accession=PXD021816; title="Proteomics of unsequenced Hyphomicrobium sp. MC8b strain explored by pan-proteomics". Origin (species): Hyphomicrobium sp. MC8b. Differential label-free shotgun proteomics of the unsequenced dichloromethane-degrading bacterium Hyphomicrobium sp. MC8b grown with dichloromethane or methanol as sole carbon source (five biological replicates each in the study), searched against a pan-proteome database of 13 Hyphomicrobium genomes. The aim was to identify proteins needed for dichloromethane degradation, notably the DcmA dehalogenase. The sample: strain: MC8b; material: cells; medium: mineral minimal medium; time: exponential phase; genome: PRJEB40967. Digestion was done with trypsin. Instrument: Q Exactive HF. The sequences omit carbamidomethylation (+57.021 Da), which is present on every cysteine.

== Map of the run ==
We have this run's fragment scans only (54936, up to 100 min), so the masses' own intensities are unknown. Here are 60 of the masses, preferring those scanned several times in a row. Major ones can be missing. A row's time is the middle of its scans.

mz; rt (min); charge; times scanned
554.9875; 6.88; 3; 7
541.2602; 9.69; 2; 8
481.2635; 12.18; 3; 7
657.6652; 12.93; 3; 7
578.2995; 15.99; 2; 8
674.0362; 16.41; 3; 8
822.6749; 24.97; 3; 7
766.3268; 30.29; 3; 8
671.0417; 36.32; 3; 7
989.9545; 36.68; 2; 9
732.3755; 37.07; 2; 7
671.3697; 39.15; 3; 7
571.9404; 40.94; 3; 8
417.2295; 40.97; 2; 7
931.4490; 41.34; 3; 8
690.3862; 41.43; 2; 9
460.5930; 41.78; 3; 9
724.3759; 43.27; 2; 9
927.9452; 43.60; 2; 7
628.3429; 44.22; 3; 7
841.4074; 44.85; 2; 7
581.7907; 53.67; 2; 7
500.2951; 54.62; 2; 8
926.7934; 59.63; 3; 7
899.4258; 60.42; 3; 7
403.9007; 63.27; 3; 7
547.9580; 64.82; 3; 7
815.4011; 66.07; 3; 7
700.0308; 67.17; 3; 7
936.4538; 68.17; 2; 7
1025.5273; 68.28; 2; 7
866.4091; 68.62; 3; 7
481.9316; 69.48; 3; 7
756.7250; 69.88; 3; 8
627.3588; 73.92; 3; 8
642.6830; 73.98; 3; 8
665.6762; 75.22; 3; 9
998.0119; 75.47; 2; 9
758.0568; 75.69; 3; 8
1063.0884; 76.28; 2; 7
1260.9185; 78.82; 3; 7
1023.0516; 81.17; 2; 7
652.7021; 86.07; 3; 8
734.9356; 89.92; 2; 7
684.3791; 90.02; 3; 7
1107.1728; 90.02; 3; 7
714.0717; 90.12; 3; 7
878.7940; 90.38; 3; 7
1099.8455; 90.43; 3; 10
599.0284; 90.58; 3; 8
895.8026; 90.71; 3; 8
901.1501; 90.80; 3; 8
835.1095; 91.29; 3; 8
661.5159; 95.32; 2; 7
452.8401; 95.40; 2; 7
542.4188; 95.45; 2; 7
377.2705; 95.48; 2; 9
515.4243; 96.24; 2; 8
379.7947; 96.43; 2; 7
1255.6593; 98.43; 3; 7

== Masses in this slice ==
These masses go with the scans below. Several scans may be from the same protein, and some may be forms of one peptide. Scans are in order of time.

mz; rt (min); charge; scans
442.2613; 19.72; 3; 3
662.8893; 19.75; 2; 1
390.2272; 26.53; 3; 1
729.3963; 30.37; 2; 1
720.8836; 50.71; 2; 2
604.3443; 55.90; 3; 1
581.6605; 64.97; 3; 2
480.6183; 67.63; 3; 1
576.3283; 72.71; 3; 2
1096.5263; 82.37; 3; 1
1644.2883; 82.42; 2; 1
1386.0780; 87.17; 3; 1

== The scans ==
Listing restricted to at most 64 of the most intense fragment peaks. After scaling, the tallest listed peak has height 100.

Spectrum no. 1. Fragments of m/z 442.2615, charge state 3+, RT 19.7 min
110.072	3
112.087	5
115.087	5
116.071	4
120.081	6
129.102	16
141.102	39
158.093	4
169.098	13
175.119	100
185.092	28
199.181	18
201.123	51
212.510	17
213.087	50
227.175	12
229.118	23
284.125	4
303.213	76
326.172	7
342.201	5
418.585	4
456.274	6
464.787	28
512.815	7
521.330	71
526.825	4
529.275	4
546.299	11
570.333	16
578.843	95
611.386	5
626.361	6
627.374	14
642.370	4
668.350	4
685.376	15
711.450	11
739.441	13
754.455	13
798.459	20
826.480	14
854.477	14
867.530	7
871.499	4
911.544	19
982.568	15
Peptide: APDIIIRNEKR (confident, 99%)
Identified fragments:
m/z 175.12: y1
m/z 303.21: y2
m/z 546.30: y4
m/z 464.79: y7 2+
m/z 521.33: y8 2+
m/z 578.84: y9 2+
m/z 627.37: y10 2+
m/z 418.59: y10 3+
m/z 169.10: b2
m/z 284.13: b3
m/z 158.09: y1-NH3
m/z 529.28: y4-NH3
m/z 685.38: y5-NH3
m/z 798.46: y6-NH3
m/z 911.54: y7-NH3
m/z 456.27: y7-NH3 2+
m/z 512.82: y8-NH3 2+
m/z 570.33: y9-NH3 2+
m/z 141.10: a2
m/z 185.09: internal PD-CO
m/z 199.18: internal II-CO
m/z 201.12: internal DI-CO
m/z 213.09: internal PD
m/z 227.18: internal II
m/z 229.12: internal DI
m/z 326.17: internal PDI
m/z 342.20: internal DII
m/z 112.09: imm R-NH3

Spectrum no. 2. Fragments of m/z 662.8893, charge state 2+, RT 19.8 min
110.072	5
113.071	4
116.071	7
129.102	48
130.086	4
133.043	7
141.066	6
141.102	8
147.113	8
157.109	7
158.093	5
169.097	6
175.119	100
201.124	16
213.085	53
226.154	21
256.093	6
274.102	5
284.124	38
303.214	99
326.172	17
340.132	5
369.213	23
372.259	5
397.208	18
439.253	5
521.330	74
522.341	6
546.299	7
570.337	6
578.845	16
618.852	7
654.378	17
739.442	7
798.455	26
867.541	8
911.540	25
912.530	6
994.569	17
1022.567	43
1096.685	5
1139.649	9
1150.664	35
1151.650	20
The same neutral mass as scan 1, in a different charge state and at about the same time. Shared peaks include that scan's b2, b3, y1, y2, y4, y8 2+ and y9 2+.
Peptide: APDIIIRNEKR (confident, 99%)
Identified fragments:
m/z 175.12: y1
m/z 303.21: y2
m/z 546.30: y4
m/z 521.33: y8 2+
m/z 578.85: y9 2+
m/z 169.10: b2
m/z 284.12: b3
m/z 397.21: b4
m/z 1022.57: b9
m/z 1150.66: b10
m/z 157.11: y1-H2O
m/z 158.09: y1-NH3
m/z 798.46: y6-NH3
m/z 911.54: y7-NH3
m/z 1139.65: y9-NH3
m/z 618.85: y10-NH3 2+
m/z 141.10: a2
m/z 369.21: a4
m/z 994.57: a9
m/z 654.38: prec-NH3 2+
m/z 213.09: internal PD
m/z 326.17: internal PDI
m/z 439.25: internal PDII

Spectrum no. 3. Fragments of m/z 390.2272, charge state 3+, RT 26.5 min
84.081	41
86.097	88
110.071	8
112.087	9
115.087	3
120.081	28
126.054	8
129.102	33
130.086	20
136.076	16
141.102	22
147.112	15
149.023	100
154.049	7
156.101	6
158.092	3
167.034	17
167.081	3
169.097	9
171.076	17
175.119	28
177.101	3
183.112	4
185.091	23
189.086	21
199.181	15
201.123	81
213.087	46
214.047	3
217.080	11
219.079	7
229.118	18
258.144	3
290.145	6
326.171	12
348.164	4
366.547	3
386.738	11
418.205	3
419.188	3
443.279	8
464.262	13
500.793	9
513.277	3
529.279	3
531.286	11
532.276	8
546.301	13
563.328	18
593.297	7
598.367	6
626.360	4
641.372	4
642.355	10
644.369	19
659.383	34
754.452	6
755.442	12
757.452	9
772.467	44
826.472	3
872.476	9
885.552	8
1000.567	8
Relative to scan 1, the neutral mass is about 156.10 Da lighter. Recurring here: that scan's b2. Shifted by that mass, divided by the ion's charge: scan 1's y2 to 147.11 (y1 here), y7 2+ to 386.74 (y6 2+ here), y8 2+ to 443.28 (y7 2+ here), y9 2+ to 500.79 (y8 2+ here), y10 3+ to 366.55 (y9 3+ here).
Peptide: APDIIIRNEK (confident, 99%)
Identified fragments:
m/z 147.11: y1
m/z 546.30: y4
m/z 659.38: y5
m/z 772.47: y6
m/z 386.74: y6 2+
m/z 885.55: y7
m/z 443.28: y7 2+
m/z 500.79: y8 2+
m/z 366.55: y9 3+
m/z 169.10: b2
m/z 129.10: y1-H2O
m/z 130.09: y1-NH3
m/z 258.14: y2-H2O
m/z 641.37: y5-H2O
m/z 642.36: y5-NH3
m/z 754.45: y6-H2O
m/z 755.44: y6-NH3
m/z 141.10: a2
m/z 326.17: internal PDI
m/z 513.28: internal IRNE
m/z 84.08: imm K-NH3
m/z 86.10: imm L/I
m/z 112.09: imm R-NH3

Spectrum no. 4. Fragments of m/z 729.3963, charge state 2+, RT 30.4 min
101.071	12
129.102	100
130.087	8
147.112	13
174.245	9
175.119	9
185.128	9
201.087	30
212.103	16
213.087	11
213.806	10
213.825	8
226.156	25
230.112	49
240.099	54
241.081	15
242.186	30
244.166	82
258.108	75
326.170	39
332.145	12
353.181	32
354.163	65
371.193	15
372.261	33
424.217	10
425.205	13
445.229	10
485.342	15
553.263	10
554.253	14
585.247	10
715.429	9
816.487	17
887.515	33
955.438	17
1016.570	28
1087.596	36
Peptide: QEIAEATTELKPK (confident, 99%)
Identified fragments:
m/z 147.11: y1
m/z 244.17: y2
m/z 372.26: y3
m/z 485.34: y4
m/z 715.43: y6
m/z 816.49: y7
m/z 887.52: y8
m/z 1016.57: y9
m/z 1087.60: y10
m/z 258.11: b2
m/z 371.19: b3
m/z 129.10: y1-H2O
m/z 130.09: y1-NH3
m/z 226.16: y2-H2O
m/z 240.10: b2-H2O
m/z 241.08: b2-NH3
m/z 353.18: b3-H2O
m/z 354.16: b3-NH3
m/z 424.22: b4-H2O
m/z 425.21: b4-NH3
m/z 553.26: b5-H2O
m/z 554.25: b5-NH3
m/z 955.44: b9-H2O
m/z 101.07: a1
m/z 230.11: a2
m/z 185.13: internal IA
m/z 201.09: internal AE
m/z 242.19: internal LK
m/z 332.15: internal TTE
m/z 445.23: internal TTEL

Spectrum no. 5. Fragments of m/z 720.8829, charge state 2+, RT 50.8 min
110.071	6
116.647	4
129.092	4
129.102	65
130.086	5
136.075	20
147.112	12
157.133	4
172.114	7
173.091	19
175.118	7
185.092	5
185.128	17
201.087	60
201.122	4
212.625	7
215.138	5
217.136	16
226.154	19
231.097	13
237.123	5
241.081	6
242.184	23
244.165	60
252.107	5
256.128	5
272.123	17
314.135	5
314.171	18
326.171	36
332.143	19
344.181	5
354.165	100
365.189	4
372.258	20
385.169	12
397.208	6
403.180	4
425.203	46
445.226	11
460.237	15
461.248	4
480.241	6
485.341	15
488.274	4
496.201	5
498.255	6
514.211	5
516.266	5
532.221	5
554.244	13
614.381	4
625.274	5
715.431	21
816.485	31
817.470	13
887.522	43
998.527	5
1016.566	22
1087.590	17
Relative to scan 4, this peptide measures about 17.03 Da lighter. Recurring here: that scan's y2, y3, y4, y6, y7, y8, y9 and y10. Moved by the same mass: scan 4's b2 to 241.08, b3 to 354.17.
Peptide: [-17.0265]-QEIAEATTELKPK (confident, 99%)
Identified fragments:
m/z 147.11: y1
m/z 244.17: y2
m/z 372.26: y3
m/z 485.34: y4
m/z 614.38: y5
m/z 715.43: y6
m/z 816.49: y7
m/z 887.52: y8
m/z 1016.57: y9
m/z 1087.59: y10
m/z 241.08: b2
m/z 354.17: b3
m/z 425.20: b4
m/z 554.24: b5
m/z 625.27: b6
m/z 129.10: y1-H2O
m/z 130.09: y1-NH3
m/z 226.15: y2-H2O
m/z 326.17: a3
m/z 397.21: a4
m/z 157.13: internal IA-CO
m/z 173.09: internal AT
m/z 185.13: internal IA
m/z 201.09: internal AE
m/z 231.10: internal TE
m/z 242.18: internal LK
m/z 272.12: internal AEA
m/z 314.14: internal TTE-H2O
m/z 314.17: internal EIA
m/z 332.14: internal TTE
m/z 344.18: internal TEL
m/z 403.18: internal EATT
m/z 445.23: internal TTEL

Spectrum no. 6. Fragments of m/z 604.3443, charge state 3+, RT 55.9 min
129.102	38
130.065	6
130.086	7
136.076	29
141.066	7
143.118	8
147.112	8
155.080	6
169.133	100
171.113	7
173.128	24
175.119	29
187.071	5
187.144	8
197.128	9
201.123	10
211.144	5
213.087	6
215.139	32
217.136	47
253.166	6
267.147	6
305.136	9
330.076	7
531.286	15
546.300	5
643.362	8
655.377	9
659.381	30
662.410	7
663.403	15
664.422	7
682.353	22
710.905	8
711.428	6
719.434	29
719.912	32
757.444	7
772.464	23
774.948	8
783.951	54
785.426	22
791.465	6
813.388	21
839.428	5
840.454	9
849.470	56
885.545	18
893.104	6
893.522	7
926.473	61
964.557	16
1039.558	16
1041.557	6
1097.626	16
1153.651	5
Relative to scan 3, the neutral mass is about 642.35 Da heavier. The peaks in common include that scan's y1, y4, y5, y6 and y7.
Peptide: LMELRAPDIIIRNEK (confident, 99%)
Identified fragments:
m/z 147.11: y1
m/z 546.30: y4
m/z 659.38: y5
m/z 772.46: y6
m/z 885.55: y7
m/z 1097.63: y9
m/z 719.43: y12 2+
m/z 783.95: y13 2+
m/z 849.47: y14 2+
m/z 643.36: b5
m/z 926.47: b8
m/z 1039.56: b9
m/z 129.10: y1-H2O
m/z 130.09: y1-NH3
m/z 774.95: y13-H2O 2+
m/z 217.14: a2
m/z 213.09: internal PD

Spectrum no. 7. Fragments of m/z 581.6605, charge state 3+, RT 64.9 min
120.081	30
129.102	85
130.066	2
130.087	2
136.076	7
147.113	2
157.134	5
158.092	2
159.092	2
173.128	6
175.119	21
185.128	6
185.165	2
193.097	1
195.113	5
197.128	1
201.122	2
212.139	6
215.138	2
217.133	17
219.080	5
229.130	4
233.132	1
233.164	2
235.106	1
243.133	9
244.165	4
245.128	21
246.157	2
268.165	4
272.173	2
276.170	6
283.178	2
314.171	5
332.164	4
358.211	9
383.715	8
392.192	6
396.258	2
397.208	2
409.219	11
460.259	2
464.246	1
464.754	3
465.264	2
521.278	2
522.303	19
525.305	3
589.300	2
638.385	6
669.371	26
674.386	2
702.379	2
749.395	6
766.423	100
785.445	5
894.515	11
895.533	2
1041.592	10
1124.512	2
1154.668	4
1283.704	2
Peptide: KM[+15.9949]ALELFKPFIYAR (confident, 99%)
Identified fragments:
m/z 175.12: y1
m/z 246.16: y2
m/z 409.22: y3
m/z 522.30: y4
m/z 669.37: y5
m/z 766.42: y6
m/z 383.72: y6 2+
m/z 894.52: y7
m/z 1041.59: y8
m/z 1154.67: y9
m/z 1283.70: y10
m/z 460.26: b4
m/z 589.30: b5
m/z 702.38: b6
m/z 158.09: y1-NH3
m/z 229.13: y2-NH3
m/z 392.19: y3-NH3
m/z 749.40: y6-NH3
m/z 212.14: b2-CH4SO
m/z 283.18: b3-CH4SO
m/z 396.26: b4-CH4SO
m/z 525.31: b5-CH4SO
m/z 638.39: b6-CH4SO
m/z 674.39: a6
m/z 157.13: internal AL-CO
m/z 185.13: internal AL
m/z 215.14: internal LE-CO
m/z 217.13: internal PF-CO
m/z 219.08: internal M[+15.9949]A
m/z 235.11: internal YA
m/z 243.13: internal LE
m/z 245.13: internal PF
m/z 276.17: internal FK
m/z 314.17: internal ALE
m/z 332.16: internal M[+15.9949]AL
m/z 358.21: internal PFI
m/z 521.28: internal PFIY
m/z 120.08: imm F
m/z 136.08: imm Y

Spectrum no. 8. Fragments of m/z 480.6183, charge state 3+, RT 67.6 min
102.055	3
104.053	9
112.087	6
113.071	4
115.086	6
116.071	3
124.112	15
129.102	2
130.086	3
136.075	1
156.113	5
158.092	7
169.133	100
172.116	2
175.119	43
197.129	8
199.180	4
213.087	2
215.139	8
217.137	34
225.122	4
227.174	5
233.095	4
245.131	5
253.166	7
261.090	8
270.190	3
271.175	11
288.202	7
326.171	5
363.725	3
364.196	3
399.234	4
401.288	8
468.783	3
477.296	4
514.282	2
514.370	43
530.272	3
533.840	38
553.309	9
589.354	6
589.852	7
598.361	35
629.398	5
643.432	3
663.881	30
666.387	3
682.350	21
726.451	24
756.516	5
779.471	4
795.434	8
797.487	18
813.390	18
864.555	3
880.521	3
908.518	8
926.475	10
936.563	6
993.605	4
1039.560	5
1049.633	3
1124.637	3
Compared with scan 6, the neutral mass is about 371.18 Da lighter. The peaks in common include scan 6's b8 and b9. Shifted by that mass: that scan's y4 to 175.12 (y1 here), y5 to 288.20 (y2 here), y6 to 401.29 (y3 here), y7 to 514.37 (y4 here), y9 to 726.45 (y6 here).
Peptide: LMELRAPDIIIR (confident, 99%)
Identified fragments:
m/z 175.12: y1
m/z 288.20: y2
m/z 401.29: y3
m/z 514.37: y4
m/z 629.40: y5
m/z 726.45: y6
m/z 363.73: y6 2+
m/z 797.49: y7
m/z 477.30: y8 2+
m/z 533.84: y9 2+
m/z 598.36: y10 2+
m/z 663.88: y11 2+
m/z 245.13: b2
m/z 926.48: b8
m/z 1039.56: b9
m/z 158.09: y1-NH3
m/z 270.19: y2-H2O
m/z 271.18: y2-NH3
m/z 779.47: y7-H2O
m/z 936.56: y8-NH3
m/z 468.78: y8-NH3 2+
m/z 589.35: y10-H2O 2+
m/z 589.85: y10-NH3 2+
m/z 217.14: a2
m/z 199.18: internal II-CO
m/z 213.09: internal PD
m/z 227.17: internal II
m/z 233.10: internal ME-CO
m/z 261.09: internal ME
m/z 326.17: internal PDI
m/z 399.23: internal ELR
m/z 530.27: internal MELR
m/z 102.06: imm E
m/z 104.05: imm M
m/z 112.09: imm R-NH3

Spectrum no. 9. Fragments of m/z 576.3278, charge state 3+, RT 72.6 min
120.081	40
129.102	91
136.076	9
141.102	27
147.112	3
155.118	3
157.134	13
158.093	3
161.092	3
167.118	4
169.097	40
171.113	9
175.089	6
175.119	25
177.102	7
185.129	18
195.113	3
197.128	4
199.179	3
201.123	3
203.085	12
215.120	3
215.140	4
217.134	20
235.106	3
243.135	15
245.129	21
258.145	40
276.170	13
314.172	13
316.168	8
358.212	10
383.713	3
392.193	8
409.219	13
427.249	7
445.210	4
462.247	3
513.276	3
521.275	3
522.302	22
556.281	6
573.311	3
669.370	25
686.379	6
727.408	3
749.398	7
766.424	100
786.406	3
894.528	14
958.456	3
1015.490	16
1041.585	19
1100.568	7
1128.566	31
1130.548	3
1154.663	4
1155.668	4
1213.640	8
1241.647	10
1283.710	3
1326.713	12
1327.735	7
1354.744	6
Compared with scan 7, the neutral mass is about 16.00 Da lighter. Shared peaks include that scan's y4, y5, y6, y6 2+, y7, y8, y9 and y10. Moved by the same mass: that scan's b5 to 573.31, b6 to 686.38.
Peptide: KMALELFKPFIYAR (confident, 99%)
Identified fragments:
m/z 175.12: y1
m/z 409.22: y3
m/z 522.30: y4
m/z 669.37: y5
m/z 766.42: y6
m/z 383.71: y6 2+
m/z 894.53: y7
m/z 1041.59: y8
m/z 1154.66: y9
m/z 1283.71: y10
m/z 573.31: b5
m/z 686.38: b6
m/z 158.09: y1-NH3
m/z 392.19: y3-NH3
m/z 749.40: y6-NH3
m/z 556.28: b5-NH3
m/z 314.17: internal ALE
m/z 316.17: internal MAL
m/z 358.21: internal PFI
m/z 445.21: internal MALE
m/z 521.28: internal PFIY
m/z 120.08: imm F
m/z 136.08: imm Y
m/z 1155.67: y9 iso1

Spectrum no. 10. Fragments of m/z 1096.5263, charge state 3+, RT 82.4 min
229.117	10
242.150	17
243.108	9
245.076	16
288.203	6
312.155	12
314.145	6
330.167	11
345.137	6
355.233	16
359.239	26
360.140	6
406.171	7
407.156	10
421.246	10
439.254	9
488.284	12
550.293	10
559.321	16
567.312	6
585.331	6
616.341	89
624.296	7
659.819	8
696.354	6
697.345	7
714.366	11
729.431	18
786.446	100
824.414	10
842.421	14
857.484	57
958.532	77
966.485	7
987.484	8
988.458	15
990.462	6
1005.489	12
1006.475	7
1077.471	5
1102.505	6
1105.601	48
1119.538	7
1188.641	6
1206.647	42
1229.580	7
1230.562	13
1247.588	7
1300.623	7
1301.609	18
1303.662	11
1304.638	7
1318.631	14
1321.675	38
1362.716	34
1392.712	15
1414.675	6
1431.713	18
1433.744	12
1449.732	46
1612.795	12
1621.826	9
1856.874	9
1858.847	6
Peptide: QLLTEEQYNQAIDEYGADTFTAGIGAEAIR (confident, 99%)
Identified fragments:
m/z 288.20: y2
m/z 359.24: y3
m/z 488.28: y4
m/z 559.32: y5
m/z 616.34: y6
m/z 729.43: y7
m/z 786.45: y8
m/z 857.48: y9
m/z 958.53: y10
m/z 1105.60: y11
m/z 1206.65: y12
m/z 1321.68: y13
m/z 1392.71: y14
m/z 1449.73: y15
m/z 1612.80: y16
m/z 1856.87: y18
m/z 242.15: b2
m/z 355.23: b3
m/z 585.33: b5
m/z 714.37: b6
m/z 842.42: b7
m/z 1005.49: b8
m/z 1119.54: b9
m/z 1247.59: b10
m/z 1318.63: b11
m/z 1431.71: b12
m/z 1188.64: y12-H2O
m/z 1303.66: y13-H2O
m/z 1304.64: y13-NH3
m/z 439.25: b4-NH3
m/z 567.31: b5-H2O
m/z 696.35: b6-H2O
m/z 697.35: b6-NH3
m/z 824.41: b7-H2O
m/z 987.48: b8-H2O
m/z 988.46: b8-NH3
m/z 1102.51: b9-NH3
m/z 1229.58: b10-H2O
m/z 1230.56: b10-NH3
m/z 1300.62: b11-H2O
m/z 1301.61: b11-NH3
m/z 1414.68: b12-NH3
m/z 229.12: internal ID
m/z 243.11: internal NQ
m/z 245.08: internal DE
m/z 314.15: internal NQA
m/z 360.14: internal TEE
m/z 406.17: internal QYN
m/z 407.16: internal YGAD

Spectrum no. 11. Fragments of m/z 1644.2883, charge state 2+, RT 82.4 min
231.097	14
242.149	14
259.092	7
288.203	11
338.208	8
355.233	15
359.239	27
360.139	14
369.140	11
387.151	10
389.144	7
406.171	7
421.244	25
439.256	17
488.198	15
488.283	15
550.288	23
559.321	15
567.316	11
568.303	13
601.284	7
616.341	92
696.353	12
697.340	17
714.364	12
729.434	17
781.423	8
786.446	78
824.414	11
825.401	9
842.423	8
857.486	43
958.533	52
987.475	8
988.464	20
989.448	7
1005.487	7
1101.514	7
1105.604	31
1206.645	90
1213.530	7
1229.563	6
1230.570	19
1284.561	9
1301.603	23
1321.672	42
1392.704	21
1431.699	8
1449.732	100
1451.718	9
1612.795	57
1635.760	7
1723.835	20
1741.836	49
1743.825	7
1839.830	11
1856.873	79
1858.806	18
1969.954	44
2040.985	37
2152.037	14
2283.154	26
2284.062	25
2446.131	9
The same neutral mass as scan 10, in a different charge state and at about the same time. Shared peaks include scan 10's y10, y11, y12, y13, y14, y15, y16 and y18.
Peptide: QLLTEEQYNQAIDEYGADTFTAGIGAEAIR (confident, 99%)
Identified fragments:
m/z 288.20: y2
m/z 359.24: y3
m/z 488.28: y4
m/z 559.32: y5
m/z 616.34: y6
m/z 786.45: y8
m/z 857.49: y9
m/z 958.53: y10
m/z 1105.60: y11
m/z 1206.65: y12
m/z 1321.67: y13
m/z 1392.70: y14
m/z 1449.73: y15
m/z 1612.80: y16
m/z 1741.84: y17
m/z 1856.87: y18
m/z 1969.95: y19
m/z 2040.99: y20
m/z 2446.13: y23
m/z 242.15: b2
m/z 355.23: b3
m/z 714.36: b6
m/z 842.42: b7
m/z 1005.49: b8
m/z 1431.70: b12
m/z 1723.84: y17-H2O
m/z 1839.83: y18-NH3
m/z 2152.04: y21-NH3
m/z 338.21: b3-NH3
m/z 439.26: b4-NH3
m/z 567.32: b5-H2O
m/z 568.30: b5-NH3
m/z 696.35: b6-H2O
m/z 697.34: b6-NH3
m/z 824.41: b7-H2O
m/z 825.40: b7-NH3
m/z 987.48: b8-H2O
m/z 988.46: b8-NH3
m/z 1101.51: b9-H2O
m/z 1230.57: b10-NH3
m/z 1301.60: b11-NH3
m/z 1635.76: prec-NH3 2+
m/z 231.10: internal TE
m/z 259.09: internal EE
m/z 360.14: internal TEE
m/z 369.14: internal EEQ-H2O
m/z 387.15: internal EEQ
m/z 406.17: internal QYN
m/z 488.20: internal TEEQ

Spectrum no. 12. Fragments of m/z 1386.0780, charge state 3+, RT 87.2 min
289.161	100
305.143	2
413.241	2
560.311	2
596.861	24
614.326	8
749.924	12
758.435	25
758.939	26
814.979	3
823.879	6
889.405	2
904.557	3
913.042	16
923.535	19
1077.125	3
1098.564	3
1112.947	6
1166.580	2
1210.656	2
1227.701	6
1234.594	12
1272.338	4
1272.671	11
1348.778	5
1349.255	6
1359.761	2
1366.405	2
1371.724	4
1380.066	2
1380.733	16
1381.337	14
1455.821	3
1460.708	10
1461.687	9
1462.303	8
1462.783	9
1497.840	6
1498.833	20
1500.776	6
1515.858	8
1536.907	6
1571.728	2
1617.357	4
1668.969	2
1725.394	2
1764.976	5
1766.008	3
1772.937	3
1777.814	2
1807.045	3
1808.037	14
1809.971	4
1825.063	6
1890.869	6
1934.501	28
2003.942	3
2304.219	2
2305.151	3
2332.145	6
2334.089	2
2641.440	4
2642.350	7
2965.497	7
Peptide: VIEAFMESGNRPEWMILTQVPVIPPELRPLVPLDGGR (probable, 90%)
Identified fragments:
m/z 289.16: y3
m/z 614.33: y6
m/z 923.54: y9
m/z 596.86: y11 2+
m/z 1515.86: y14
m/z 758.44: y14 2+
m/z 814.98: y15 2+
m/z 1825.06: y17
m/z 913.04: y17 2+
m/z 1077.13: y20 2+
m/z 1348.78: y24 2+
m/z 1272.34: y34 3+
m/z 413.24: b4
m/z 560.31: b5
m/z 1234.59: b11
m/z 1460.71: b13
m/z 823.88: b14 2+
m/z 1777.81: b15
m/z 889.41: b15 2+
m/z 1890.87: b16
m/z 2003.94: b17
m/z 2332.15: b20
m/z 1166.58: b20 2+
m/z 1617.36: b28 2+
m/z 1934.50: b34 2+
m/z 1497.84: y14-H2O
m/z 1498.83: y14-NH3
m/z 749.92: y14-NH3 2+
m/z 1807.05: y17-H2O
m/z 1808.04: y17-NH3
m/z 1380.07: prec-H2O 3+
m/z 758.94: y14 2+ iso1
m/z 1272.67: y34 3+ iso1

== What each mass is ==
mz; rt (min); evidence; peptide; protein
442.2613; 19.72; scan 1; APDIIIRNEKR; rpoC
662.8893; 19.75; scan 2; APDIIIRNEKR; rpoC
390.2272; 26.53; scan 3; APDIIIRNEK; rpoC
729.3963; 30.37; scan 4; QEIAEATTELKPK; rpoC
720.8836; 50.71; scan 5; [-17.0265]-QEIAEATTELKPK; rpoC
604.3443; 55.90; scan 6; LMELRAPDIIIRNEK; rpoC
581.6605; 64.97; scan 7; KM[+15.9949]ALELFKPFIYAR; rpoC
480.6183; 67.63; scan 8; LMELRAPDIIIR; rpoC
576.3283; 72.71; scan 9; KMALELFKPFIYAR; rpoC
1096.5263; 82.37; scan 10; QLLTEEQYNQAIDEYGADTFTAGIGAEAIR; rpoC
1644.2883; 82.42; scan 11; QLLTEEQYNQAIDEYGADTFTAGIGAEAIR; rpoC
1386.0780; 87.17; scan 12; VIEAFMESGNRPEWMILTQVPVIPPELRPLVPLDGGR; rpoC

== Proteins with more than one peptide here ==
- Scans 1, 2, 3, 4, 5, 6, 7, 8, 9, 10, 11 and 12: 8 peptides of DNA-directed RNA polymerase subunit beta' (rpoC, A0A1I7ND08, Hyphomicrobium facile). These scans cover residues 158-187, 204-216, 224-260, 283-298 and 372-385 of its 1406 residues.